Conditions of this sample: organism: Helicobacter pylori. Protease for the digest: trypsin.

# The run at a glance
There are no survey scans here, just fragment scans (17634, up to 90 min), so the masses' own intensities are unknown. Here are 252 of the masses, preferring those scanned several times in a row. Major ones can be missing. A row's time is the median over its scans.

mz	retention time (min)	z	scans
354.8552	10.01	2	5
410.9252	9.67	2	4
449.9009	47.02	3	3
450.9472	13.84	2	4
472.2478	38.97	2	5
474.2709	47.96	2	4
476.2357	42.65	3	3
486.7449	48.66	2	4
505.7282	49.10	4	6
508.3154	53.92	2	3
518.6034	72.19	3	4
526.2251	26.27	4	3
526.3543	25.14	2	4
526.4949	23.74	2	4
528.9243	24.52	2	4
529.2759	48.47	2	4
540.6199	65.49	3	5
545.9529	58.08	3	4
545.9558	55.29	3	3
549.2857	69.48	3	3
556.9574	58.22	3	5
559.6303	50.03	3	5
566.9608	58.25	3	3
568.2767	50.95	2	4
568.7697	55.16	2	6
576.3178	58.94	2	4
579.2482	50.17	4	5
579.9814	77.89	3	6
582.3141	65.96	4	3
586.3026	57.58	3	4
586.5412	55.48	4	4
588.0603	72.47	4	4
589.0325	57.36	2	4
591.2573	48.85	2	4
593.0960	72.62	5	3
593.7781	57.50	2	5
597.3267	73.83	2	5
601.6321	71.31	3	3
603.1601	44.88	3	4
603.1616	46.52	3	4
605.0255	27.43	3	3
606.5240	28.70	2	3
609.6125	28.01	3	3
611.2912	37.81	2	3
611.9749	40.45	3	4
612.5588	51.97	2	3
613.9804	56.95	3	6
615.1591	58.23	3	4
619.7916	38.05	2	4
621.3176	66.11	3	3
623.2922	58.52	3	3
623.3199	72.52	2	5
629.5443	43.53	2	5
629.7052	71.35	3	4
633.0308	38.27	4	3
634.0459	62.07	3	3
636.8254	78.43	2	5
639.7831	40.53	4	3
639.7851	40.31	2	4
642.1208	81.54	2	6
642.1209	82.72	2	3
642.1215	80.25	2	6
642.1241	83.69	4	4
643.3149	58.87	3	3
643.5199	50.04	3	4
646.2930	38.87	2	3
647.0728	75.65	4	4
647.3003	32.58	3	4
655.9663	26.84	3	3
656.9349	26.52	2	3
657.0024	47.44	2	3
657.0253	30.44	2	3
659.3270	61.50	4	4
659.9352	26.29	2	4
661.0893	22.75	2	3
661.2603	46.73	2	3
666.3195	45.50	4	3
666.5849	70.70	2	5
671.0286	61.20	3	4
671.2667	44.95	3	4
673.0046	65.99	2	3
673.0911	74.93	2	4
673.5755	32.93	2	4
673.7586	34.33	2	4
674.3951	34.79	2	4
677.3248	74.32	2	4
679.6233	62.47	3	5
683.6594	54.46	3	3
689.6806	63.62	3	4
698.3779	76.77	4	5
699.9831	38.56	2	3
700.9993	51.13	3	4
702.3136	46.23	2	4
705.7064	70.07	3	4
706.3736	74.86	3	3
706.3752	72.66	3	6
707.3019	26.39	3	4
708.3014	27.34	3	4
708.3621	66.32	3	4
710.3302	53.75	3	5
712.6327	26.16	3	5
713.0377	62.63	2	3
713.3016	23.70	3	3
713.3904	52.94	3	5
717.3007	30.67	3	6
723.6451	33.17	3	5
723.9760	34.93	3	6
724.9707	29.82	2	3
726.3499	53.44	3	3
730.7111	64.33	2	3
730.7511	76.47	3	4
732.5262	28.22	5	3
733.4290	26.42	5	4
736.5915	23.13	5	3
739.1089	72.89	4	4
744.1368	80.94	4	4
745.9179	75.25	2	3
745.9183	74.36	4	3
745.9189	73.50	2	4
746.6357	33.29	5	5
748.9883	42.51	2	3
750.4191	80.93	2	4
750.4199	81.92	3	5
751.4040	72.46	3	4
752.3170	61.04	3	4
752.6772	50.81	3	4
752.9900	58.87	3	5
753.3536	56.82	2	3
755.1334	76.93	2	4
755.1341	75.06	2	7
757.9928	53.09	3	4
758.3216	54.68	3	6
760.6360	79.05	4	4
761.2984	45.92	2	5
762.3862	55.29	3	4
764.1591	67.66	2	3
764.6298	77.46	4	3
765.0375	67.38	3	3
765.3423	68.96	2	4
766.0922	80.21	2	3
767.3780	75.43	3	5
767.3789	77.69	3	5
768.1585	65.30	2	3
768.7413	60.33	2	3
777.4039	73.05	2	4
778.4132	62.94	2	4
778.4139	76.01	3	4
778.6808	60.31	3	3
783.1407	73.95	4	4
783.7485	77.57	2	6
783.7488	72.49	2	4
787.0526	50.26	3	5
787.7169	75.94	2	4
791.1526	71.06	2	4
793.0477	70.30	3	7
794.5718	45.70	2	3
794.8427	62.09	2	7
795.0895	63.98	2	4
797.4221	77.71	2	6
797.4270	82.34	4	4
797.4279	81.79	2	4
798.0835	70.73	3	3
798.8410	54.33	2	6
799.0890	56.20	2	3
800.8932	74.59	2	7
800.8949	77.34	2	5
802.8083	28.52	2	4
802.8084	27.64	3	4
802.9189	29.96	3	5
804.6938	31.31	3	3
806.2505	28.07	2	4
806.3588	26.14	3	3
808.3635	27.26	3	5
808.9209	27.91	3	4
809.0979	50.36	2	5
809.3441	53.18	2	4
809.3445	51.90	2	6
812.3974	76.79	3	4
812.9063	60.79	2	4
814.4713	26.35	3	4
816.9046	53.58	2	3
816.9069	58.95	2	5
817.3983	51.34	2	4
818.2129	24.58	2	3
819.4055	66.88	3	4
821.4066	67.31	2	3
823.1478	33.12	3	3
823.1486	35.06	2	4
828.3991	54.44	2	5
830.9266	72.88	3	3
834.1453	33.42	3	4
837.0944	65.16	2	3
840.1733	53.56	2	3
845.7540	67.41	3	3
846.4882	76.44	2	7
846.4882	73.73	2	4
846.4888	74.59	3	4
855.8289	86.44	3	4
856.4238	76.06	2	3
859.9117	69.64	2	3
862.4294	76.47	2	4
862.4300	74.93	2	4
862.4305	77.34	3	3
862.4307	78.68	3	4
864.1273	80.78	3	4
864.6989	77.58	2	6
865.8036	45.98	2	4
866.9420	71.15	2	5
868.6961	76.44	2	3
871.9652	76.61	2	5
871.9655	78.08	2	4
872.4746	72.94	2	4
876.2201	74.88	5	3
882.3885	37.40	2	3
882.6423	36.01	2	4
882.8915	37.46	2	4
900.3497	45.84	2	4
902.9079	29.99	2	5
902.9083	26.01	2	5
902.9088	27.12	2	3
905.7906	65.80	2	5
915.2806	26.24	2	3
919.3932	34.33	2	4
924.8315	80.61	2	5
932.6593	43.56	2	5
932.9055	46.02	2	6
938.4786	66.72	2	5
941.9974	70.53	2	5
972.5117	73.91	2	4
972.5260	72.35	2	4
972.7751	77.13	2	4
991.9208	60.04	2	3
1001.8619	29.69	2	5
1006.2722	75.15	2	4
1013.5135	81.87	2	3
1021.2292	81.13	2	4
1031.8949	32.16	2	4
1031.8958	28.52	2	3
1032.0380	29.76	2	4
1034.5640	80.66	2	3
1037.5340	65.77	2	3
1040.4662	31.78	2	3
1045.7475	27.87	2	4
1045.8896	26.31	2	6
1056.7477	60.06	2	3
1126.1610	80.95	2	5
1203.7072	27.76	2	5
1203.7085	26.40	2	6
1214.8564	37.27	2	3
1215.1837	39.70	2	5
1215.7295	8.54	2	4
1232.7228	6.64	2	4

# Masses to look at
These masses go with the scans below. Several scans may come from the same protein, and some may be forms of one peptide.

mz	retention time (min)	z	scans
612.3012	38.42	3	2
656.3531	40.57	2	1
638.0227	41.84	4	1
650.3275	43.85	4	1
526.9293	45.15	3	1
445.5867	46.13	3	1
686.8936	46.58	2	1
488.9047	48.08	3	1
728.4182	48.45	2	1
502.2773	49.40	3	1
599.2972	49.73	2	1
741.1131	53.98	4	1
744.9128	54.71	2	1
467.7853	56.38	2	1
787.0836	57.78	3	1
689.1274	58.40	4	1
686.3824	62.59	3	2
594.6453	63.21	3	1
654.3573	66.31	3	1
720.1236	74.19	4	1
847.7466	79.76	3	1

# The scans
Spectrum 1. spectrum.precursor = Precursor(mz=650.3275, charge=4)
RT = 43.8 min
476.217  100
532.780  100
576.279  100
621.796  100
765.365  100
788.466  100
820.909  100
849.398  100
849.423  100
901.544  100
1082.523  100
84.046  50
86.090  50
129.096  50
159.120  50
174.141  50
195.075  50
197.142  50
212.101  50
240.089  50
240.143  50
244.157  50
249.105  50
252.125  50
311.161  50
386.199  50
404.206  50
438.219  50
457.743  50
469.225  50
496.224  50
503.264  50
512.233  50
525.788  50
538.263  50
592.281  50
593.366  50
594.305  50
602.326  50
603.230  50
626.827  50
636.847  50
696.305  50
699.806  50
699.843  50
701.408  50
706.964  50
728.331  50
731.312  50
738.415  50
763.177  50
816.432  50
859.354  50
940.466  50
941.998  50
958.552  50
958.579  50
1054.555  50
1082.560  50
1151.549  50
Proposed sequence: RSGHGVGC[+57.0215]ASLC[+57.0215]VGGGQGLSVVVEQK, probability 0.90
Source protein: Acetyl-CoA C-acetyltransferase (EC547_00050, A0AB37V1Y6)
Interpreted peaks:
476.217  100 = b10-18^2+
532.780  100 = unassigned
576.279  100 = unassigned
621.796  100 = unassigned
765.365  100 = unassigned
788.466  100 = y7
820.909  100 = unassigned
849.398  100 = b18^2+
849.423  100 = unassigned
901.544  100 = y8
1082.523  100 = b11
84.046  50 = immonium E-18
86.090  50 = unassigned
129.096  50 = unassigned
159.120  50 = unassigned
174.141  50 = unassigned
195.075  50 = unassigned
197.142  50 = unassigned
212.101  50 = unassigned
240.089  50 = unassigned
240.143  50 = unassigned
244.157  50 = unassigned
249.105  50 = unassigned
252.125  50 = unassigned
311.161  50 = unassigned
386.199  50 = y3-18
404.206  50 = y3
438.219  50 = b4
457.743  50 = unassigned
469.225  50 = unassigned
496.224  50 = unassigned
503.264  50 = unassigned
512.233  50 = unassigned
525.788  50 = unassigned
538.263  50 = unassigned
592.281  50 = unassigned
593.366  50 = unassigned
594.305  50 = b6
602.326  50 = unassigned
603.230  50 = unassigned
626.827  50 = unassigned
636.847  50 = unassigned
696.305  50 = unassigned
699.806  50 = unassigned
699.843  50 = unassigned
701.408  50 = y6
706.964  50 = unassigned
728.331  50 = b15^2+
731.312  50 = unassigned
738.415  50 = unassigned
763.177  50 = unassigned
816.432  50 = unassigned
859.354  50 = unassigned
940.466  50 = unassigned
941.998  50 = unassigned
958.552  50 = y9
958.579  50 = unassigned
1054.555  50 = unassigned
1082.560  50 = unassigned
1151.549  50 = unassigned

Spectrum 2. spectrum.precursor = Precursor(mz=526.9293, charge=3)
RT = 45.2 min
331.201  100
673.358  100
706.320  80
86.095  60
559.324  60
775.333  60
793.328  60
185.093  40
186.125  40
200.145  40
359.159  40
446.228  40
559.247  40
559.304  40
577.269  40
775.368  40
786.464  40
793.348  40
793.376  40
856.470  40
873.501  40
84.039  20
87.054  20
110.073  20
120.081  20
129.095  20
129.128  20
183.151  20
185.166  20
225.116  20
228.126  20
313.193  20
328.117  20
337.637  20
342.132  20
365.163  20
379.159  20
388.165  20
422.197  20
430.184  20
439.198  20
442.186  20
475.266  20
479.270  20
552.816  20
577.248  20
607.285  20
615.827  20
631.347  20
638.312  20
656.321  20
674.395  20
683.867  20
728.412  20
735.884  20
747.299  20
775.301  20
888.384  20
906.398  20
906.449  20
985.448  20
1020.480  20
Proposed sequence: KDDAFESLNLDPSK, probability 0.99
Source protein: SPOR domain-containing protein (F7218_00255, A0A7K1NY59)
Interpreted peaks:
331.201  100 = y3
673.358  100 = y6
706.320  80 = b6
86.095  60 = immonium L/I
559.324  60 = unassigned
775.333  60 = b7-18
793.328  60 = b7
185.093  40 = unassigned
186.125  40 = unassigned
200.145  40 = unassigned
359.159  40 = b3
446.228  40 = y4
559.247  40 = b5-18
559.304  40 = y5
577.269  40 = b5
775.368  40 = unassigned
786.464  40 = unassigned
793.348  40 = unassigned
793.376  40 = unassigned
856.470  40 = unassigned
873.501  40 = unassigned
84.039  20 = unassigned
87.054  20 = unassigned
110.073  20 = unassigned
120.081  20 = immonium F
129.095  20 = unassigned
129.128  20 = unassigned
183.151  20 = unassigned
185.166  20 = unassigned
225.116  20 = unassigned
228.126  20 = unassigned
313.193  20 = y3-18
328.117  20 = unassigned
337.637  20 = unassigned
342.132  20 = b3-17
365.163  20 = unassigned
379.159  20 = unassigned
388.165  20 = b7-18^2+
422.197  20 = unassigned
430.184  20 = unassigned
439.198  20 = unassigned
442.186  20 = unassigned
475.266  20 = unassigned
479.270  20 = unassigned
552.816  20 = unassigned
577.248  20 = unassigned
607.285  20 = unassigned
615.827  20 = unassigned
631.347  20 = unassigned
638.312  20 = unassigned
656.321  20 = y6-17
674.395  20 = unassigned
683.867  20 = unassigned
728.412  20 = unassigned
735.884  20 = unassigned
747.299  20 = unassigned
775.301  20 = unassigned
888.384  20 = unassigned
906.398  20 = unassigned
906.449  20 = unassigned
985.448  20 = unassigned
1020.480  20 = b9

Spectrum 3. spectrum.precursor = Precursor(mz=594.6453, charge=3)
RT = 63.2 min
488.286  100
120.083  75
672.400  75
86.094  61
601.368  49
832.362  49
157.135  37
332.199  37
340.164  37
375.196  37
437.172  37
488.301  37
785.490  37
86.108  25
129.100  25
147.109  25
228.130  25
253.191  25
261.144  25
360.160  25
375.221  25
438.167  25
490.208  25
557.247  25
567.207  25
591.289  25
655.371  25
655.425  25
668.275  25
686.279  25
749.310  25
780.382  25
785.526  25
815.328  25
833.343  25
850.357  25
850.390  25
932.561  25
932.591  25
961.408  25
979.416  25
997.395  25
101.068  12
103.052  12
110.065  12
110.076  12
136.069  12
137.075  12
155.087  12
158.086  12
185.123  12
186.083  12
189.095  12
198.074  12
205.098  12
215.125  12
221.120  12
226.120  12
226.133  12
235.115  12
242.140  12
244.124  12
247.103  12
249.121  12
Proposed sequence: FEQNTETFLALLNNK, probability 0.99
Source protein: Transporter substrate-binding domain-containing protein (HG562_05710, A0AAE7TR87)
Interpreted peaks:
488.286  100 = y4
120.083  75 = immonium F
672.400  75 = y6
86.094  61 = immonium L/I
601.368  49 = y5
832.362  49 = b7-18
157.135  37 = unassigned
332.199  37 = int. FLA
340.164  37 = unassigned
375.196  37 = y3
437.172  37 = unassigned
488.301  37 = unassigned
785.490  37 = y7
86.108  25 = unassigned
129.100  25 = unassigned
147.109  25 = unassigned
228.130  25 = unassigned
253.191  25 = unassigned
261.144  25 = unassigned
360.160  25 = unassigned
375.221  25 = unassigned
438.167  25 = unassigned
490.208  25 = unassigned
557.247  25 = unassigned
567.207  25 = unassigned
591.289  25 = unassigned
655.371  25 = y6-17
655.425  25 = unassigned
668.275  25 = unassigned
686.279  25 = unassigned
749.310  25 = b6
780.382  25 = unassigned
785.526  25 = unassigned
815.328  25 = unassigned
833.343  25 = b7-17
850.357  25 = b7
850.390  25 = unassigned
932.561  25 = y8
932.591  25 = unassigned
961.408  25 = unassigned
979.416  25 = b8-18
997.395  25 = unassigned
101.068  12 = unassigned
103.052  12 = unassigned
110.065  12 = unassigned
110.076  12 = unassigned
136.069  12 = unassigned
137.075  12 = unassigned
155.087  12 = unassigned
158.086  12 = unassigned
185.123  12 = unassigned
186.083  12 = unassigned
189.095  12 = unassigned
198.074  12 = unassigned
205.098  12 = unassigned
215.125  12 = unassigned
221.120  12 = unassigned
226.120  12 = unassigned
226.133  12 = unassigned
235.115  12 = unassigned
242.140  12 = unassigned
244.124  12 = y2-17
247.103  12 = unassigned
249.121  12 = a2

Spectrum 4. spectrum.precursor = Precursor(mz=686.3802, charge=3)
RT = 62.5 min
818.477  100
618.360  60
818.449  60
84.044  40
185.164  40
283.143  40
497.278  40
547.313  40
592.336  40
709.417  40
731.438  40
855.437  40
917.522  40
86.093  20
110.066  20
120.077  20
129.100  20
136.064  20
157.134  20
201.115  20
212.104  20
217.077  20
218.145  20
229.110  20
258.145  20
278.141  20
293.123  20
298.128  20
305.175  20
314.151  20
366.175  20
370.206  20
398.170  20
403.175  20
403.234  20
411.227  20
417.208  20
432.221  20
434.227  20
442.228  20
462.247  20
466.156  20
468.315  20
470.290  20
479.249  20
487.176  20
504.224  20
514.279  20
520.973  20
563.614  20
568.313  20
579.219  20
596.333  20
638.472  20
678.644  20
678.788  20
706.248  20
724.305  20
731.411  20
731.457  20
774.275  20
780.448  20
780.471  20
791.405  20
Proposed sequence: NPAITLVASGSEVSLALESAK, probability 0.99
Source protein: a variant or close relative of Transketolase (tkt, A0ABD7CB53)
Interpreted peaks:
818.477  100 = unassigned
618.360  60 = y6
818.449  60 = y8
84.044  40 = immonium E-18
185.164  40 = unassigned
283.143  40 = b3
497.278  40 = b5
547.313  40 = y5
592.336  40 = b6-18
709.417  40 = b7
731.438  40 = y7
855.437  40 = unassigned
917.522  40 = y9
86.093  20 = unassigned
110.066  20 = unassigned
120.077  20 = unassigned
129.100  20 = unassigned
136.064  20 = unassigned
157.134  20 = unassigned
201.115  20 = unassigned
212.104  20 = b2
217.077  20 = unassigned
218.145  20 = unassigned
229.110  20 = unassigned
258.145  20 = int. VAS
278.141  20 = unassigned
293.123  20 = unassigned
298.128  20 = unassigned
305.175  20 = unassigned
314.151  20 = unassigned
366.175  20 = unassigned
370.206  20 = unassigned
398.170  20 = unassigned
403.175  20 = unassigned
403.234  20 = unassigned
411.227  20 = unassigned
417.208  20 = y4-17
432.221  20 = unassigned
434.227  20 = y4
442.228  20 = unassigned
462.247  20 = unassigned
466.156  20 = unassigned
468.315  20 = unassigned
470.290  20 = unassigned
479.249  20 = unassigned
487.176  20 = unassigned
504.224  20 = unassigned
514.279  20 = unassigned
520.973  20 = unassigned
563.614  20 = unassigned
568.313  20 = unassigned
579.219  20 = unassigned
596.333  20 = unassigned
638.472  20 = unassigned
678.644  20 = unassigned
678.788  20 = unassigned
706.248  20 = unassigned
724.305  20 = unassigned
731.411  20 = unassigned
731.457  20 = unassigned
774.275  20 = unassigned
780.448  20 = unassigned
780.471  20 = b8
791.405  20 = unassigned

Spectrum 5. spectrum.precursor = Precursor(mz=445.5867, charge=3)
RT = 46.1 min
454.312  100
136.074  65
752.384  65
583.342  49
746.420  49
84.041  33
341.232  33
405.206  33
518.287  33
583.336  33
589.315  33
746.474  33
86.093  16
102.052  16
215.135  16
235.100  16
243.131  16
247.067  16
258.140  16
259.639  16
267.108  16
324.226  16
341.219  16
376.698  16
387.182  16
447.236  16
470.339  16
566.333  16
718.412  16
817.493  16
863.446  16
Proposed sequence: RLALEYALEEK, probability 0.99
Source protein: Large ribosomal subunit protein uL4 (rplD, P56032)
Interpreted peaks:
454.312  100 = b4
136.074  65 = immonium Y
752.384  65 = y6
583.342  49 = unassigned
746.420  49 = b6
84.041  33 = unassigned
341.232  33 = b3
405.206  33 = y3
518.287  33 = y4
583.336  33 = unassigned
589.315  33 = y5
746.474  33 = unassigned
86.093  16 = unassigned
102.052  16 = unassigned
215.135  16 = unassigned
235.100  16 = unassigned
243.131  16 = unassigned
247.067  16 = unassigned
258.140  16 = y2-18
259.639  16 = unassigned
267.108  16 = unassigned
324.226  16 = unassigned
341.219  16 = unassigned
376.698  16 = y6^2+
387.182  16 = y3-18
447.236  16 = unassigned
470.339  16 = unassigned
566.333  16 = b5-17
718.412  16 = unassigned
817.493  16 = unassigned
863.446  16 = unassigned

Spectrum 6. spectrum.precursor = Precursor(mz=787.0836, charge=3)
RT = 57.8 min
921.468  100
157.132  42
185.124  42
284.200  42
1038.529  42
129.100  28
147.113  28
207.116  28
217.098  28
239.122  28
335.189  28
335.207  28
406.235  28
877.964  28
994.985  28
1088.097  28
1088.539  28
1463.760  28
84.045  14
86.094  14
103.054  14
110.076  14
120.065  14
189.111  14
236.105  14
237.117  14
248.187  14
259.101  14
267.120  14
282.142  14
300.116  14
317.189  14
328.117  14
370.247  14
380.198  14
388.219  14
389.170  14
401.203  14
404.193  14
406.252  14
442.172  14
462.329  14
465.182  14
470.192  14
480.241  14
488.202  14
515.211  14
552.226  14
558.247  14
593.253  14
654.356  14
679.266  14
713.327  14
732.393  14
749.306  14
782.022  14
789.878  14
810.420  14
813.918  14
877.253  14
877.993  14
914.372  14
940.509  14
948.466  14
Proposed sequence: AIVSFSGAYTESIRDVTGVASTK, probability 0.90
Source protein: Cell division protein FtsA (ftsA, O25629)
Interpreted peaks:
921.468  100 = y18^2+
157.132  42 = a2
185.124  42 = unassigned
284.200  42 = b3
1038.529  42 = y20^2+
129.100  28 = unassigned
147.113  28 = y1
207.116  28 = unassigned
217.098  28 = unassigned
239.122  28 = unassigned
335.189  28 = y3
335.207  28 = unassigned
406.235  28 = y4
877.964  28 = y17^2+
994.985  28 = y19^2+
1088.097  28 = unassigned
1088.539  28 = unassigned
1463.760  28 = y14
84.045  14 = immonium E-18
86.094  14 = immonium L/I
103.054  14 = unassigned
110.076  14 = unassigned
120.065  14 = unassigned
189.111  14 = unassigned
236.105  14 = unassigned
237.117  14 = unassigned
248.187  14 = unassigned
259.101  14 = unassigned
267.120  14 = unassigned
282.142  14 = unassigned
300.116  14 = unassigned
317.189  14 = unassigned
328.117  14 = unassigned
370.247  14 = unassigned
380.198  14 = unassigned
388.219  14 = y4-18
389.170  14 = unassigned
401.203  14 = unassigned
404.193  14 = unassigned
406.252  14 = unassigned
442.172  14 = unassigned
462.329  14 = unassigned
465.182  14 = unassigned
470.192  14 = unassigned
480.241  14 = unassigned
488.202  14 = unassigned
515.211  14 = unassigned
552.226  14 = unassigned
558.247  14 = unassigned
593.253  14 = unassigned
654.356  14 = unassigned
679.266  14 = unassigned
713.327  14 = unassigned
732.393  14 = y14^2+
749.306  14 = unassigned
782.022  14 = unassigned
789.878  14 = unassigned
810.420  14 = unassigned
813.918  14 = y15^2+
877.253  14 = unassigned
877.993  14 = unassigned
914.372  14 = unassigned
940.509  14 = unassigned
948.466  14 = unassigned

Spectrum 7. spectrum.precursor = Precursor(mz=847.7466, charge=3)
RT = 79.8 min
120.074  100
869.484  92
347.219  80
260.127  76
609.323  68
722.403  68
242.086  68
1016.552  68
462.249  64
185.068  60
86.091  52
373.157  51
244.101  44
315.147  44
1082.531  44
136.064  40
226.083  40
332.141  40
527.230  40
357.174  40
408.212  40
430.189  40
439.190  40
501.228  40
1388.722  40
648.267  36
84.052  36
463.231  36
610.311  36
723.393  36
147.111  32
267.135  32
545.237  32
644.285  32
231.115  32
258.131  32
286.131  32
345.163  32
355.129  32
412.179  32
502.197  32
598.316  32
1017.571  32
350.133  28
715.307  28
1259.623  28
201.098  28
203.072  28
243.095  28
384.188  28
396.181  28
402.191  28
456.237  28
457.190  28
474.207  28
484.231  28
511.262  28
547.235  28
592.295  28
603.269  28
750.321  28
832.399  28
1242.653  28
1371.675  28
Proposed sequence: DSGLGDVAYFGAENEFFIFDSIK, probability 0.90
Source protein: Glutamine synthetase (glnA, P94845)
Interpreted peaks:
120.074  100 = unassigned
869.484  92 = y7
347.219  80 = unassigned
260.127  76 = unassigned
609.323  68 = y5
722.403  68 = y6
242.086  68 = unassigned
1016.552  68 = y8
462.249  64 = y4
185.068  60 = unassigned
86.091  52 = unassigned
373.157  51 = unassigned
244.101  44 = unassigned
315.147  44 = unassigned
1082.531  44 = unassigned
136.064  40 = unassigned
226.083  40 = unassigned
332.141  40 = unassigned
527.230  40 = unassigned
357.174  40 = unassigned
408.212  40 = unassigned
430.189  40 = b5
439.190  40 = unassigned
501.228  40 = unassigned
1388.722  40 = unassigned
648.267  36 = unassigned
84.052  36 = unassigned
463.231  36 = unassigned
610.311  36 = unassigned
723.393  36 = unassigned
147.111  32 = y1
267.135  32 = unassigned
545.237  32 = unassigned
644.285  32 = b7
231.115  32 = unassigned
258.131  32 = unassigned
286.131  32 = unassigned
345.163  32 = unassigned
355.129  32 = unassigned
412.179  32 = b5-18
502.197  32 = unassigned
598.316  32 = unassigned
1017.571  32 = unassigned
350.133  28 = int. FDS
715.307  28 = unassigned
1259.623  28 = y10
201.098  28 = unassigned
203.072  28 = unassigned
243.095  28 = unassigned
384.188  28 = unassigned
396.181  28 = unassigned
402.191  28 = unassigned
456.237  28 = unassigned
457.190  28 = unassigned
474.207  28 = unassigned
484.231  28 = unassigned
511.262  28 = unassigned
547.235  28 = unassigned
592.295  28 = y5-17
603.269  28 = unassigned
750.321  28 = unassigned
832.399  28 = y14^2+
1242.653  28 = unassigned
1371.675  28 = unassigned

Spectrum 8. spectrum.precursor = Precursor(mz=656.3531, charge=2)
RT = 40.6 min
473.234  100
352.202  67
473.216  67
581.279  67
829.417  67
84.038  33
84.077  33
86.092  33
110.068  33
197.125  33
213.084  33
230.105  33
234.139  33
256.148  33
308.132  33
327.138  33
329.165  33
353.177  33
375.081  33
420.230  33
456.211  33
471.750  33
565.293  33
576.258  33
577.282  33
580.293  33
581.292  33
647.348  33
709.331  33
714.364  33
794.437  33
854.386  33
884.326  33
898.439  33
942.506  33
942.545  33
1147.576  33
Proposed sequence: QIQLDAGIPNDK, probability 0.90
Source protein: Acetyl-CoA C-acetyltransferase (EC547_00050, A0AB37V1Y6)
Interpreted peaks:
473.234  100 = y4
352.202  67 = b3-18
473.216  67 = unassigned
581.279  67 = unassigned
829.417  67 = y8
84.038  33 = unassigned
84.077  33 = unassigned
86.092  33 = unassigned
110.068  33 = unassigned
197.125  33 = unassigned
213.084  33 = unassigned
230.105  33 = unassigned
234.139  33 = unassigned
256.148  33 = unassigned
308.132  33 = unassigned
327.138  33 = unassigned
329.165  33 = unassigned
353.177  33 = b3-17
375.081  33 = unassigned
420.230  33 = unassigned
456.211  33 = y4-17
471.750  33 = y9^2+
565.293  33 = unassigned
576.258  33 = unassigned
577.282  33 = unassigned
580.293  33 = unassigned
581.292  33 = b5-17
647.348  33 = precursor-18^2+
709.331  33 = unassigned
714.364  33 = unassigned
794.437  33 = unassigned
854.386  33 = unassigned
884.326  33 = unassigned
898.439  33 = unassigned
942.506  33 = y9
942.545  33 = unassigned
1147.576  33 = b11-18

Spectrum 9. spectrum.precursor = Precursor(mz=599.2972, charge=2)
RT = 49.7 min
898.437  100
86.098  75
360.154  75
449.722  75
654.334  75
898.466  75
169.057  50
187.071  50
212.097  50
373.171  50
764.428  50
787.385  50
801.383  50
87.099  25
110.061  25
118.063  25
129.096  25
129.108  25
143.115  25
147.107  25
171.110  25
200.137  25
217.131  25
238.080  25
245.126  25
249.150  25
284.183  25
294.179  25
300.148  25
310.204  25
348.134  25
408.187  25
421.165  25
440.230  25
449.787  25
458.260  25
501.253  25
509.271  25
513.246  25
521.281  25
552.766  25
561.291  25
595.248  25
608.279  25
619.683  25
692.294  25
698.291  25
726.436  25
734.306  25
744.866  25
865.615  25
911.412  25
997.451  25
Proposed sequence: EGIPFDASSFK, probability 0.90
Source protein: a variant or close relative of Glutamine synthetase (glnA, P94845)
Interpreted peaks:
898.437  100 = y8
86.098  75 = immonium L/I
360.154  75 = unassigned
449.722  75 = y8^2+
654.334  75 = unassigned
898.466  75 = unassigned
169.057  50 = unassigned
187.071  50 = b2
212.097  50 = unassigned
373.171  50 = unassigned
764.428  50 = unassigned
787.385  50 = unassigned
801.383  50 = y7
87.099  25 = unassigned
110.061  25 = unassigned
118.063  25 = unassigned
129.096  25 = unassigned
129.108  25 = unassigned
143.115  25 = unassigned
147.107  25 = unassigned
171.110  25 = unassigned
200.137  25 = unassigned
217.131  25 = unassigned
238.080  25 = unassigned
245.126  25 = unassigned
249.150  25 = unassigned
284.183  25 = unassigned
294.179  25 = unassigned
300.148  25 = unassigned
310.204  25 = unassigned
348.134  25 = unassigned
408.187  25 = unassigned
421.165  25 = unassigned
440.230  25 = unassigned
449.787  25 = unassigned
458.260  25 = unassigned
501.253  25 = unassigned
509.271  25 = unassigned
513.246  25 = unassigned
521.281  25 = unassigned
552.766  25 = unassigned
561.291  25 = unassigned
595.248  25 = unassigned
608.279  25 = unassigned
619.683  25 = unassigned
692.294  25 = unassigned
698.291  25 = unassigned
726.436  25 = unassigned
734.306  25 = unassigned
744.866  25 = unassigned
865.615  25 = unassigned
911.412  25 = unassigned
997.451  25 = unassigned

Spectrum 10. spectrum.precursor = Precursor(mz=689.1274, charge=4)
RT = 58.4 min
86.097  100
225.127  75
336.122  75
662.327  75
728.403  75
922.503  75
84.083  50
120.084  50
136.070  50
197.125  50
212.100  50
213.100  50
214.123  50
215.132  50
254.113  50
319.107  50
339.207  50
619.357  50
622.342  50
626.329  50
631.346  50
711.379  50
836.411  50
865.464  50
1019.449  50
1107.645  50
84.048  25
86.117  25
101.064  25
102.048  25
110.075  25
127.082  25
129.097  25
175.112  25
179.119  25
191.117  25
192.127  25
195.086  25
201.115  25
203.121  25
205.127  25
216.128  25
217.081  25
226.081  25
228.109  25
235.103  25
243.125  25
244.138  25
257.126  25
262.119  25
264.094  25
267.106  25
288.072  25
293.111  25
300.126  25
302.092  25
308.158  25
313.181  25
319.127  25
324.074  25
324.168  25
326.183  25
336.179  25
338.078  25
Proposed sequence: ELELNPNIVNVNGGAIAIGHPIGASGAR, probability 0.60
Source protein: Acetyl-CoA C-acetyltransferase (EC547_00050, A0AB37V1Y6), if the peptide is right
Interpreted peaks:
86.097  100 = immonium L/I
225.127  75 = b2-18
336.122  75 = unassigned
662.327  75 = unassigned
728.403  75 = y8
922.503  75 = y10
84.083  50 = unassigned
120.084  50 = unassigned
136.070  50 = unassigned
197.125  50 = unassigned
212.100  50 = unassigned
213.100  50 = unassigned
214.123  50 = unassigned
215.132  50 = unassigned
254.113  50 = unassigned
319.107  50 = unassigned
339.207  50 = unassigned
619.357  50 = unassigned
622.342  50 = unassigned
626.329  50 = unassigned
631.346  50 = y7
711.379  50 = y8-17
836.411  50 = unassigned
865.464  50 = y9
1019.449  50 = unassigned
1107.645  50 = unassigned
84.048  25 = unassigned
86.117  25 = unassigned
101.064  25 = unassigned
102.048  25 = unassigned
110.075  25 = unassigned
127.082  25 = unassigned
129.097  25 = unassigned
175.112  25 = unassigned
179.119  25 = unassigned
191.117  25 = unassigned
192.127  25 = unassigned
195.086  25 = unassigned
201.115  25 = unassigned
203.121  25 = unassigned
205.127  25 = unassigned
216.128  25 = unassigned
217.081  25 = unassigned
226.081  25 = unassigned
228.109  25 = unassigned
235.103  25 = unassigned
243.125  25 = unassigned
244.138  25 = unassigned
257.126  25 = unassigned
262.119  25 = unassigned
264.094  25 = unassigned
267.106  25 = unassigned
288.072  25 = unassigned
293.111  25 = unassigned
300.126  25 = unassigned
302.092  25 = unassigned
308.158  25 = unassigned
313.181  25 = unassigned
319.127  25 = unassigned
324.074  25 = unassigned
324.168  25 = unassigned
326.183  25 = unassigned
336.179  25 = unassigned
338.078  25 = unassigned

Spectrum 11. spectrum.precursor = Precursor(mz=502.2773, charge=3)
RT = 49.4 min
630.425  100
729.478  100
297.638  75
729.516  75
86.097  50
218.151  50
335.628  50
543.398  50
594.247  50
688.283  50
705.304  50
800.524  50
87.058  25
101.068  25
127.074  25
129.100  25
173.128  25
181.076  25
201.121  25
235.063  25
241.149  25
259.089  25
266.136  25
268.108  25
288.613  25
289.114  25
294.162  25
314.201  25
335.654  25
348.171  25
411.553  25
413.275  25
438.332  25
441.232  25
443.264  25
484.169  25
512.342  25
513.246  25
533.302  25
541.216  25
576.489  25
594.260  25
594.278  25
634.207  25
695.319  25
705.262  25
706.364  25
Proposed sequence: M[+15.9949]SLDNQAVSILVAK, probability 0.90
Source protein: a variant or close relative of Superficial protein (hps, Q9ZBD3)
Interpreted peaks:
630.425  100 = y6
729.478  100 = y7
297.638  75 = unassigned
729.516  75 = unassigned
86.097  50 = immonium L/I
218.151  50 = y2
335.628  50 = unassigned
543.398  50 = unassigned
594.247  50 = unassigned
688.283  50 = unassigned
705.304  50 = unassigned
800.524  50 = y8
87.058  25 = unassigned
101.068  25 = unassigned
127.074  25 = unassigned
129.100  25 = unassigned
173.128  25 = unassigned
181.076  25 = unassigned
201.121  25 = y2-17
235.063  25 = unassigned
241.149  25 = unassigned
259.089  25 = unassigned
266.136  25 = unassigned
268.108  25 = unassigned
288.613  25 = unassigned
289.114  25 = unassigned
294.162  25 = unassigned
314.201  25 = unassigned
335.654  25 = unassigned
348.171  25 = unassigned
411.553  25 = unassigned
413.275  25 = y4-17
438.332  25 = unassigned
441.232  25 = unassigned
443.264  25 = unassigned
484.169  25 = unassigned
512.342  25 = unassigned
513.246  25 = unassigned
533.302  25 = unassigned
541.216  25 = unassigned
576.489  25 = unassigned
594.260  25 = unassigned
594.278  25 = unassigned
634.207  25 = unassigned
695.319  25 = unassigned
705.262  25 = unassigned
706.364  25 = unassigned

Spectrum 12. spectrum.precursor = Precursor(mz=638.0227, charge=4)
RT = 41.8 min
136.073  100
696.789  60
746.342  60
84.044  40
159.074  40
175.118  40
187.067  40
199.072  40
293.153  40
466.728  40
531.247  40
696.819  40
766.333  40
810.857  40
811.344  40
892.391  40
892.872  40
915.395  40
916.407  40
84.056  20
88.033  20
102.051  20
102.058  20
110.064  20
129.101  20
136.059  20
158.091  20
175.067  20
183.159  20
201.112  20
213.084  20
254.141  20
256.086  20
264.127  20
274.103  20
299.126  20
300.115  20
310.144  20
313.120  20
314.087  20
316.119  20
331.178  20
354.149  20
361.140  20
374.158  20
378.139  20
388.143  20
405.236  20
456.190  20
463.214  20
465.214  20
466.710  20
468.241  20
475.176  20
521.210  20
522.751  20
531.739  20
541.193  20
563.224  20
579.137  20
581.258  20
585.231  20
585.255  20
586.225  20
Proposed sequence: DASNSQYYEVDSEEGEWNRDR, probability 0.90
Source protein: Glutamine synthetase (glnA, P94845)
Interpreted peaks:
136.073  100 = immonium Y
696.789  60 = y11^2+
746.342  60 = unassigned
84.044  40 = immonium E-18
159.074  40 = a2
175.118  40 = y1
187.067  40 = unassigned
199.072  40 = unassigned
293.153  40 = unassigned
466.728  40 = y7^2+
531.247  40 = y8^2+
696.819  40 = unassigned
766.333  40 = unassigned
810.857  40 = y13^2+
811.344  40 = unassigned
892.391  40 = y14^2+
892.872  40 = unassigned
915.395  40 = y7-17
916.407  40 = unassigned
84.056  20 = unassigned
88.033  20 = unassigned
102.051  20 = unassigned
102.058  20 = unassigned
110.064  20 = unassigned
129.101  20 = unassigned
136.059  20 = unassigned
158.091  20 = y1-17
175.067  20 = unassigned
183.159  20 = unassigned
201.112  20 = unassigned
213.084  20 = unassigned
254.141  20 = unassigned
256.086  20 = unassigned
264.127  20 = unassigned
274.103  20 = b3
299.126  20 = unassigned
300.115  20 = unassigned
310.144  20 = unassigned
313.120  20 = unassigned
314.087  20 = unassigned
316.119  20 = unassigned
331.178  20 = unassigned
354.149  20 = unassigned
361.140  20 = unassigned
374.158  20 = unassigned
378.139  20 = unassigned
388.143  20 = b4
405.236  20 = unassigned
456.190  20 = unassigned
463.214  20 = unassigned
465.214  20 = unassigned
466.710  20 = unassigned
468.241  20 = unassigned
475.176  20 = b5
521.210  20 = unassigned
522.751  20 = unassigned
531.739  20 = unassigned
541.193  20 = unassigned
563.224  20 = unassigned
579.137  20 = unassigned
581.258  20 = unassigned
585.231  20 = b6-18
585.255  20 = unassigned
586.225  20 = unassigned

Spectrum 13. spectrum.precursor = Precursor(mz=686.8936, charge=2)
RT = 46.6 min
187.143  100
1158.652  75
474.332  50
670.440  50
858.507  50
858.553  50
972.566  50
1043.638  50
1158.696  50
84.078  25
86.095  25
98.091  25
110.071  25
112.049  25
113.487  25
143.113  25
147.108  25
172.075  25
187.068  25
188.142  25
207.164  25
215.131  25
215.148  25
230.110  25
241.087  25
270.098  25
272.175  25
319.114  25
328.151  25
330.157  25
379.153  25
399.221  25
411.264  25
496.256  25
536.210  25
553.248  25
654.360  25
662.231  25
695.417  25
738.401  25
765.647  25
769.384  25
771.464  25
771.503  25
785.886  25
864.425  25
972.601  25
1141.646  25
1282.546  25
Proposed sequence: TIDANSTPVTLLK, probability 0.90
Source protein: Large ribosomal subunit protein uL3 (rplC, P56031)
Interpreted peaks:
187.143  100 = a2
1158.652  75 = y11
474.332  50 = y4
670.440  50 = y6
858.507  50 = unassigned
858.553  50 = unassigned
972.566  50 = y9
1043.638  50 = unassigned
1158.696  50 = unassigned
84.078  25 = unassigned
86.095  25 = immonium L/I
98.091  25 = unassigned
110.071  25 = unassigned
112.049  25 = unassigned
113.487  25 = unassigned
143.113  25 = unassigned
147.108  25 = unassigned
172.075  25 = unassigned
187.068  25 = unassigned
188.142  25 = unassigned
207.164  25 = unassigned
215.131  25 = unassigned
215.148  25 = unassigned
230.110  25 = unassigned
241.087  25 = unassigned
270.098  25 = unassigned
272.175  25 = unassigned
319.114  25 = unassigned
328.151  25 = unassigned
330.157  25 = unassigned
379.153  25 = unassigned
399.221  25 = unassigned
411.264  25 = int. PVTL
496.256  25 = unassigned
536.210  25 = unassigned
553.248  25 = unassigned
654.360  25 = unassigned
662.231  25 = unassigned
695.417  25 = unassigned
738.401  25 = unassigned
765.647  25 = unassigned
769.384  25 = unassigned
771.464  25 = unassigned
771.503  25 = y7
785.886  25 = unassigned
864.425  25 = unassigned
972.601  25 = unassigned
1141.646  25 = unassigned
1282.546  25 = unassigned

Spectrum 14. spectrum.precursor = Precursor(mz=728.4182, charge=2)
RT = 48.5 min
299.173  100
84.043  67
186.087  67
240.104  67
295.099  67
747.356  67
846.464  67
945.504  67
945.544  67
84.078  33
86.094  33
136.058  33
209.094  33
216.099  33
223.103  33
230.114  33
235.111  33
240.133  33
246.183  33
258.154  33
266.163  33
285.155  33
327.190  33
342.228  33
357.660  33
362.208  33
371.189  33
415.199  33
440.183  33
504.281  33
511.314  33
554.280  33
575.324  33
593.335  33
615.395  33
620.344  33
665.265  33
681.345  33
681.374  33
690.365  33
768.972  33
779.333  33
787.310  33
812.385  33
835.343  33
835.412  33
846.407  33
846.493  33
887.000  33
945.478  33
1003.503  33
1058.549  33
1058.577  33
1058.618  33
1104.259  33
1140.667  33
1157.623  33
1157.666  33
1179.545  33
Proposed sequence: NAIVLVVGDVNSQK, probability 0.99
Source protein: Zinc protease PqqE (pqqE, O25656)
Interpreted peaks:
299.173  100 = b3
84.043  67 = unassigned
186.087  67 = b2
240.104  67 = unassigned
295.099  67 = unassigned
747.356  67 = y7
846.464  67 = unassigned
945.504  67 = y9
945.544  67 = unassigned
84.078  33 = unassigned
86.094  33 = immonium L/I
136.058  33 = unassigned
209.094  33 = unassigned
216.099  33 = unassigned
223.103  33 = unassigned
230.114  33 = unassigned
235.111  33 = unassigned
240.133  33 = unassigned
246.183  33 = unassigned
258.154  33 = unassigned
266.163  33 = unassigned
285.155  33 = unassigned
327.190  33 = unassigned
342.228  33 = unassigned
357.660  33 = unassigned
362.208  33 = y3
371.189  33 = unassigned
415.199  33 = y8-17^2+
440.183  33 = unassigned
504.281  33 = unassigned
511.314  33 = b5
554.280  33 = unassigned
575.324  33 = y5
593.335  33 = unassigned
615.395  33 = unassigned
620.344  33 = unassigned
665.265  33 = unassigned
681.345  33 = unassigned
681.374  33 = unassigned
690.365  33 = unassigned
768.972  33 = unassigned
779.333  33 = unassigned
787.310  33 = unassigned
812.385  33 = unassigned
835.343  33 = unassigned
835.412  33 = unassigned
846.407  33 = unassigned
846.493  33 = unassigned
887.000  33 = unassigned
945.478  33 = unassigned
1003.503  33 = unassigned
1058.549  33 = unassigned
1058.577  33 = y10
1058.618  33 = unassigned
1104.259  33 = unassigned
1140.667  33 = unassigned
1157.623  33 = unassigned
1157.666  33 = y11
1179.545  33 = unassigned

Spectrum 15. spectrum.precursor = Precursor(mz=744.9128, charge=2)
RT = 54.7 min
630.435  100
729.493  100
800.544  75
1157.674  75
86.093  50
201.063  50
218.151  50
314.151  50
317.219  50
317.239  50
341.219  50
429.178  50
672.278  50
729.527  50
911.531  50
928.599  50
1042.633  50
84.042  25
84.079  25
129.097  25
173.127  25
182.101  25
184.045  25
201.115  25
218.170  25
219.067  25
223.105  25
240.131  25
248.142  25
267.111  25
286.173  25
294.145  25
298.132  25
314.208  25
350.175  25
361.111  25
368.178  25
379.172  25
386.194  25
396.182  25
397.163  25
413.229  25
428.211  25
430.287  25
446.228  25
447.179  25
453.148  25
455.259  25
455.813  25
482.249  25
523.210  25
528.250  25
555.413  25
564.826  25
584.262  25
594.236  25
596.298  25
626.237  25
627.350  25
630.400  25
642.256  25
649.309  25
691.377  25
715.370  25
Relative to scan 11, the neutral mass is about 16.00 Da lighter. Shared peaks include scan 11's y2, y6 and y7.
Proposed sequence: MSLDNQAVSILVAK, probability 0.85
Source protein: a variant or close relative of Superficial protein (hps, Q9ZBD3)
Interpreted peaks:
630.435  100 = y6
729.493  100 = y7
800.544  75 = y8
1157.674  75 = y11
86.093  50 = unassigned
201.063  50 = unassigned
218.151  50 = y2
314.151  50 = b3-18
317.219  50 = y3
317.239  50 = unassigned
341.219  50 = unassigned
429.178  50 = b4-18
672.278  50 = b6-17
729.527  50 = unassigned
911.531  50 = unassigned
928.599  50 = y9
1042.633  50 = y10
84.042  25 = unassigned
84.079  25 = unassigned
129.097  25 = unassigned
173.127  25 = unassigned
182.101  25 = unassigned
184.045  25 = unassigned
201.115  25 = unassigned
218.170  25 = unassigned
219.067  25 = unassigned
223.105  25 = unassigned
240.131  25 = unassigned
248.142  25 = unassigned
267.111  25 = unassigned
286.173  25 = unassigned
294.145  25 = unassigned
298.132  25 = unassigned
314.208  25 = int. SIL
350.175  25 = unassigned
361.111  25 = unassigned
368.178  25 = unassigned
379.172  25 = unassigned
386.194  25 = unassigned
396.182  25 = unassigned
397.163  25 = unassigned
413.229  25 = unassigned
428.211  25 = unassigned
430.287  25 = unassigned
446.228  25 = unassigned
447.179  25 = unassigned
453.148  25 = unassigned
455.259  25 = unassigned
455.813  25 = unassigned
482.249  25 = unassigned
523.210  25 = unassigned
528.250  25 = unassigned
555.413  25 = unassigned
564.826  25 = unassigned
584.262  25 = unassigned
594.236  25 = unassigned
596.298  25 = unassigned
626.237  25 = unassigned
627.350  25 = y12-17^2+
630.400  25 = unassigned
642.256  25 = unassigned
649.309  25 = unassigned
691.377  25 = unassigned
715.370  25 = unassigned

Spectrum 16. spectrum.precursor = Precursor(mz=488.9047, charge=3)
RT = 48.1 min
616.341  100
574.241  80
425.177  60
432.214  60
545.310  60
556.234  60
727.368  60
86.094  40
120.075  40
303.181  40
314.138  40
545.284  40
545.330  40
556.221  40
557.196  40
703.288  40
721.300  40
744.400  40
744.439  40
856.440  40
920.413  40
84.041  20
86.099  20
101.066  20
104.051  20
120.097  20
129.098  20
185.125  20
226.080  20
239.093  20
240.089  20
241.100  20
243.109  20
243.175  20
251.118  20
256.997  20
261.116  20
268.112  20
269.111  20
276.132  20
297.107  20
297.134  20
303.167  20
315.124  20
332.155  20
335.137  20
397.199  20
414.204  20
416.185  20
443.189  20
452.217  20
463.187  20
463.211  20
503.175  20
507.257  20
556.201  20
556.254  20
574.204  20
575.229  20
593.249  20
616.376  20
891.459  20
Proposed sequence: EANQMFQALEQR, probability 0.99
Source protein: Large ribosomal subunit protein uL4 (rplD, P56032)
Interpreted peaks:
616.341  100 = y5
574.241  80 = unassigned
425.177  60 = b4-18
432.214  60 = y3
545.310  60 = y4
556.234  60 = unassigned
727.368  60 = y6-17
86.094  40 = immonium L/I
120.075  40 = unassigned
303.181  40 = y2
314.138  40 = unassigned
545.284  40 = unassigned
545.330  40 = unassigned
556.221  40 = b5-18
557.196  40 = b5-17
703.288  40 = b6-18
721.300  40 = b6
744.400  40 = y6
744.439  40 = unassigned
856.440  40 = unassigned
920.413  40 = unassigned
84.041  20 = unassigned
86.099  20 = unassigned
101.066  20 = unassigned
104.051  20 = immonium M
120.097  20 = unassigned
129.098  20 = unassigned
185.125  20 = unassigned
226.080  20 = unassigned
239.093  20 = unassigned
240.089  20 = unassigned
241.100  20 = unassigned
243.109  20 = unassigned
243.175  20 = unassigned
251.118  20 = unassigned
256.997  20 = unassigned
261.116  20 = unassigned
268.112  20 = unassigned
269.111  20 = unassigned
276.132  20 = unassigned
297.107  20 = unassigned
297.134  20 = unassigned
303.167  20 = unassigned
315.124  20 = b3
332.155  20 = unassigned
335.137  20 = unassigned
397.199  20 = unassigned
414.204  20 = y3-18
416.185  20 = unassigned
443.189  20 = b4
452.217  20 = unassigned
463.187  20 = unassigned
463.211  20 = unassigned
503.175  20 = unassigned
507.257  20 = unassigned
556.201  20 = unassigned
556.254  20 = unassigned
574.204  20 = unassigned
575.229  20 = unassigned
593.249  20 = unassigned
616.376  20 = unassigned
891.459  20 = y7

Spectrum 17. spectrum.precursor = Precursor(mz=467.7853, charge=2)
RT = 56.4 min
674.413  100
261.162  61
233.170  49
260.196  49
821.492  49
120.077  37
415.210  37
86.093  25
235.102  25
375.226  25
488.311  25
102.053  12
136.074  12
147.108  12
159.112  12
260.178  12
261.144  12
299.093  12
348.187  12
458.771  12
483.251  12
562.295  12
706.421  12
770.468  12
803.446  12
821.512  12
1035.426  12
Proposed sequence: IFSVLDLK, probability 0.50; else LFSVLDLK, probability 0.50
Mass alone cannot separate the I and L versions.
Source protein: Neuraminyllactose-binding hemagglutinin (BB468_07300, A0AB36S200)
Interpreted peaks, taking the likeliest candidate:
674.413  100 = y6
261.162  61 = b2
233.170  49 = a2
260.196  49 = y2
821.492  49 = y7
120.077  37 = unassigned
415.210  37 = unassigned
86.093  25 = unassigned
235.102  25 = unassigned
375.226  25 = y3
488.311  25 = y4
102.053  12 = unassigned
136.074  12 = unassigned
147.108  12 = unassigned
159.112  12 = unassigned
260.178  12 = unassigned
261.144  12 = unassigned
299.093  12 = unassigned
348.187  12 = unassigned
458.771  12 = unassigned
483.251  12 = unassigned
562.295  12 = unassigned
706.421  12 = unassigned
770.468  12 = unassigned
803.446  12 = unassigned
821.512  12 = unassigned
1035.426  12 = unassigned

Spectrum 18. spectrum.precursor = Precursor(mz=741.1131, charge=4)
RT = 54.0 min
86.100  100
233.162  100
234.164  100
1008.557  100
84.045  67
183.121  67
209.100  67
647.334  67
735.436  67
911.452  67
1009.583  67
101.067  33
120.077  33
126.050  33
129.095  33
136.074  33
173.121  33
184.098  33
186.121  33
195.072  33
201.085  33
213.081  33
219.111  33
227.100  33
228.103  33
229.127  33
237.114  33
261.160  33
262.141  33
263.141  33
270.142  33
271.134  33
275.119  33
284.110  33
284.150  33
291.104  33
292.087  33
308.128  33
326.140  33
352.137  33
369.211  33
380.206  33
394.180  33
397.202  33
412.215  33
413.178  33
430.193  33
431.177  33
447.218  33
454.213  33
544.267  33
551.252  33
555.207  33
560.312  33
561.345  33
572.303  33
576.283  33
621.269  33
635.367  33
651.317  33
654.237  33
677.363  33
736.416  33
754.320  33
Proposed sequence: SLQNMTHSTQNPNSPEGLLTYSLNADK picked at isotope +1, probability 0.30; else SLQNMTHSTQN[+0.9840]PNSPEGLLTYSLNADK, probability 0.05; else SLQNMTHSTQNPN[+0.9840]SPEGLLTYSLNADK, probability 0.05; else SLQNM[+15.9949]THATQNPNSPEGLLTYSLNADK picked at isotope +1, probability 0.05
Source protein: Outer membrane protein HopM (hopM_2, A0A238GWV5), if the peptide is right
Interpreted peaks, taking the likeliest candidate:
86.100  100 = immonium L/I
233.162  100 = unassigned
234.164  100 = unassigned
1008.557  100 = unassigned
84.045  67 = immonium E-18
183.121  67 = unassigned
209.100  67 = unassigned
647.334  67 = y6
735.436  67 = unassigned
911.452  67 = y8
1009.583  67 = unassigned
101.067  33 = unassigned
120.077  33 = unassigned
126.050  33 = unassigned
129.095  33 = unassigned
136.074  33 = immonium Y
173.121  33 = unassigned
184.098  33 = unassigned
186.121  33 = unassigned
195.072  33 = unassigned
201.085  33 = unassigned
213.081  33 = unassigned
219.111  33 = unassigned
227.100  33 = unassigned
228.103  33 = unassigned
229.127  33 = unassigned
237.114  33 = unassigned
261.160  33 = unassigned
262.141  33 = y2
263.141  33 = unassigned
270.142  33 = unassigned
271.134  33 = unassigned
275.119  33 = unassigned
284.110  33 = unassigned
284.150  33 = unassigned
291.104  33 = unassigned
292.087  33 = unassigned
308.128  33 = unassigned
326.140  33 = unassigned
352.137  33 = unassigned
369.211  33 = unassigned
380.206  33 = unassigned
394.180  33 = unassigned
397.202  33 = unassigned
412.215  33 = unassigned
413.178  33 = unassigned
430.193  33 = y4-17
431.177  33 = unassigned
447.218  33 = y4
454.213  33 = unassigned
544.267  33 = unassigned
551.252  33 = unassigned
555.207  33 = unassigned
560.312  33 = y5
561.345  33 = unassigned
572.303  33 = unassigned
576.283  33 = unassigned
621.269  33 = unassigned
635.367  33 = unassigned
651.317  33 = unassigned
654.237  33 = unassigned
677.363  33 = unassigned
736.416  33 = unassigned
754.320  33 = unassigned

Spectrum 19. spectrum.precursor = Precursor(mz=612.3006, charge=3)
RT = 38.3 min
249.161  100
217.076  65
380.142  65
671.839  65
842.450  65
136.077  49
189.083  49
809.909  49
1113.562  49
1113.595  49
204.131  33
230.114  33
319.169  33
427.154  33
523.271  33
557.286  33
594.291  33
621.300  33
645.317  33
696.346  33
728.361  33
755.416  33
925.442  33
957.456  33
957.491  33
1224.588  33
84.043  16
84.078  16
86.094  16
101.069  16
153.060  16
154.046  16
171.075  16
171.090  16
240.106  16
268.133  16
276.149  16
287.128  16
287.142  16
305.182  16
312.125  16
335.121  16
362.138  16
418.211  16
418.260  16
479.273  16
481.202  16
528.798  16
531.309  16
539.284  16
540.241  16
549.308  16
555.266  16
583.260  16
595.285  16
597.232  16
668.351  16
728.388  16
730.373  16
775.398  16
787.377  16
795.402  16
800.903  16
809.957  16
Proposed sequence: SEYITQGVDSSHIVDGK, probability 0.99
Source protein: a variant or close relative of Superficial protein (hps, Q9ZBD3)
Interpreted peaks:
249.161  100 = unassigned
217.076  65 = unassigned
380.142  65 = b3
671.839  65 = y13^2+
842.450  65 = y8
136.077  49 = immonium Y
189.083  49 = a2
809.909  49 = y15^2+
1113.562  49 = y11
1113.595  49 = unassigned
204.131  33 = y2
230.114  33 = unassigned
319.169  33 = y3
427.154  33 = unassigned
523.271  33 = unassigned
557.286  33 = y11^2+
594.291  33 = b5
621.300  33 = y12^2+
645.317  33 = unassigned
696.346  33 = unassigned
728.361  33 = unassigned
755.416  33 = y7
925.442  33 = unassigned
957.456  33 = y9
957.491  33 = unassigned
1224.588  33 = y12-17
84.043  16 = unassigned
84.078  16 = unassigned
86.094  16 = immonium L/I
101.069  16 = unassigned
153.060  16 = unassigned
154.046  16 = unassigned
171.075  16 = unassigned
171.090  16 = unassigned
240.106  16 = unassigned
268.133  16 = unassigned
276.149  16 = unassigned
287.128  16 = unassigned
287.142  16 = unassigned
305.182  16 = unassigned
312.125  16 = unassigned
335.121  16 = unassigned
362.138  16 = b3-18
418.211  16 = unassigned
418.260  16 = unassigned
479.273  16 = unassigned
481.202  16 = unassigned
528.798  16 = unassigned
531.309  16 = y5
539.284  16 = unassigned
540.241  16 = unassigned
549.308  16 = unassigned
555.266  16 = unassigned
583.260  16 = unassigned
595.285  16 = unassigned
597.232  16 = unassigned
668.351  16 = unassigned
728.388  16 = y14^2+
730.373  16 = unassigned
775.398  16 = unassigned
787.377  16 = unassigned
795.402  16 = unassigned
800.903  16 = y15-18^2+
809.957  16 = unassigned

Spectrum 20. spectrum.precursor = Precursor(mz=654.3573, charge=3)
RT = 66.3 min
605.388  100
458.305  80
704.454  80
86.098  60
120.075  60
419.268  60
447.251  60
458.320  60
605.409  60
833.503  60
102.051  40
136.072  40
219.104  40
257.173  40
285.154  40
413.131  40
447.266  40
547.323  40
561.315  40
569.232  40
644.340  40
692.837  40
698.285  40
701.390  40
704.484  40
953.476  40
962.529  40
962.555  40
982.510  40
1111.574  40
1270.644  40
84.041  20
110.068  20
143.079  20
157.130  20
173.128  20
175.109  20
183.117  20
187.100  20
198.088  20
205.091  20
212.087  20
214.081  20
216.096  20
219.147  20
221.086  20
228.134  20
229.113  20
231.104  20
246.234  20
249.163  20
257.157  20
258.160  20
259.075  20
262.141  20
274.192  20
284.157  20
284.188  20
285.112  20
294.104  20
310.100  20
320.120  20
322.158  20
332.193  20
Proposed sequence: LGIYINPNNEEVFALVR, probability 0.99
Source protein: Superficial protein (hps, Q9ZBD3)
Interpreted peaks:
605.388  100 = y5
458.305  80 = y4
704.454  80 = y6
86.098  60 = immonium L/I
120.075  60 = unassigned
419.268  60 = a4
447.251  60 = unassigned
458.320  60 = unassigned
605.409  60 = unassigned
833.503  60 = y7
102.051  40 = unassigned
136.072  40 = unassigned
219.104  40 = unassigned
257.173  40 = unassigned
285.154  40 = unassigned
413.131  40 = unassigned
447.266  40 = b4
547.323  40 = unassigned
561.315  40 = unassigned
569.232  40 = unassigned
644.340  40 = y11^2+
692.837  40 = y12-17^2+
698.285  40 = unassigned
701.390  40 = unassigned
704.484  40 = unassigned
953.476  40 = unassigned
962.529  40 = y8
962.555  40 = unassigned
982.510  40 = b9-17
1111.574  40 = b10-17
1270.644  40 = y11-17
84.041  20 = unassigned
110.068  20 = unassigned
143.079  20 = unassigned
157.130  20 = unassigned
173.128  20 = unassigned
175.109  20 = unassigned
183.117  20 = unassigned
187.100  20 = unassigned
198.088  20 = unassigned
205.091  20 = unassigned
212.087  20 = unassigned
214.081  20 = unassigned
216.096  20 = unassigned
219.147  20 = unassigned
221.086  20 = unassigned
228.134  20 = unassigned
229.113  20 = unassigned
231.104  20 = unassigned
246.234  20 = unassigned
249.163  20 = unassigned
257.157  20 = y2-17
258.160  20 = unassigned
259.075  20 = unassigned
262.141  20 = unassigned
274.192  20 = y2
284.157  20 = unassigned
284.188  20 = unassigned
285.112  20 = unassigned
294.104  20 = unassigned
310.100  20 = unassigned
320.120  20 = unassigned
322.158  20 = unassigned
332.193  20 = unassigned

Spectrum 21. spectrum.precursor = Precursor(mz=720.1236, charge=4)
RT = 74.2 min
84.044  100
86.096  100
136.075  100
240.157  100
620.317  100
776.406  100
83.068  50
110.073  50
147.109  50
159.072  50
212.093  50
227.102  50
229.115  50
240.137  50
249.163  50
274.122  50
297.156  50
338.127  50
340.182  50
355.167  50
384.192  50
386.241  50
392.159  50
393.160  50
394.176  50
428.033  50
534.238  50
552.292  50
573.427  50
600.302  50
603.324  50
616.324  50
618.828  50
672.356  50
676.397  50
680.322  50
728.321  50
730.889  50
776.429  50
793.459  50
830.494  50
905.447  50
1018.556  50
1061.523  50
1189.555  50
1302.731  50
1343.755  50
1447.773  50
Proposed sequence: unidentified

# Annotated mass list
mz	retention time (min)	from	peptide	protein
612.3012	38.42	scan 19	SEYITQGVDSSHIVDGK	a variant or close relative of hps
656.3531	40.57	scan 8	QIQLDAGIPNDK	Acetyl-CoA C-acetyltransferase (A0AB37V1Y6)
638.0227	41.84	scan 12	DASNSQYYEVDSEEGEWNRDR	glnA
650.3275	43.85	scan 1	RSGHGVGC[+57.0215]ASLC[+57.0215]VGGGQGLSVVVEQK	Acetyl-CoA C-acetyltransferase (A0AB37V1Y6)
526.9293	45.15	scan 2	KDDAFESLNLDPSK	SPOR domain-containing protein (A0A7K1NY59)
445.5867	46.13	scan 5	RLALEYALEEK	rplD
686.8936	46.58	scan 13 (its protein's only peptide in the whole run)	TIDANSTPVTLLK	rplC (rests on one peptide)
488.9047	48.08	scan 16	EANQMFQALEQR	rplD
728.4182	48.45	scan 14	NAIVLVVGDVNSQK	pqqE
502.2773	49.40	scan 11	M[+15.9949]SLDNQAVSILVAK	a variant or close relative of hps
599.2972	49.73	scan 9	EGIPFDASSFK	a variant or close relative of glnA
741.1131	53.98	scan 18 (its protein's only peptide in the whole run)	SLQNMTHSTQNPNSPEGLLTYSLNADK picked at isotope +1 (only a guess)	Outer membrane protein HopM (A0A238GWV5), if the peptide is right (rests on one peptide)
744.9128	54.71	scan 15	MSLDNQAVSILVAK	a variant or close relative of hps
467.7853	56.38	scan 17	IFSVLDLK (I or L uncertain)	Neuraminyllactose-binding hemagglutinin (A0AB36S200)
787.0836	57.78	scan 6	AIVSFSGAYTESIRDVTGVASTK	ftsA
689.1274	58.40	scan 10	ELELNPNIVNVNGGAIAIGHPIGASGAR (uncertain)	Acetyl-CoA C-acetyltransferase (A0AB37V1Y6), if the peptide is right
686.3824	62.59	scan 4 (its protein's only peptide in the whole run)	NPAITLVASGSEVSLALESAK	a variant or close relative of tkt (rests on one peptide)
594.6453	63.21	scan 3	FEQNTETFLALLNNK	Transporter substrate-binding domain-containing protein (A0AAE7TR87)
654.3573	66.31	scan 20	LGIYINPNNEEVFALVR	hps
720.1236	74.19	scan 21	unknown	-
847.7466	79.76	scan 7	DSGLGDVAYFGAENEFFIFDSIK	glnA

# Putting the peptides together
- Scans 1 and 8: 2 peptides of Acetyl-CoA C-acetyltransferase (EC547_00050, A0AB37V1Y6). These scans cover residues 68-79 and 366-391 of its 391 residues. Scan 10 may belong here too.
- Scans 5 and 16: 2 peptides of Large ribosomal subunit protein uL4 (rplD, P56032). These scans cover residues 106-116 and 145-156 of its 215 residues.
- Scans 7, 9 and 12: 3 peptides of Glutamine synthetase (glnA, P94845) or of its close relatives.
- Scans 11, 15, 19 and 20: 3 peptides of Superficial protein (hps, Q9ZBD3) or of its close relatives.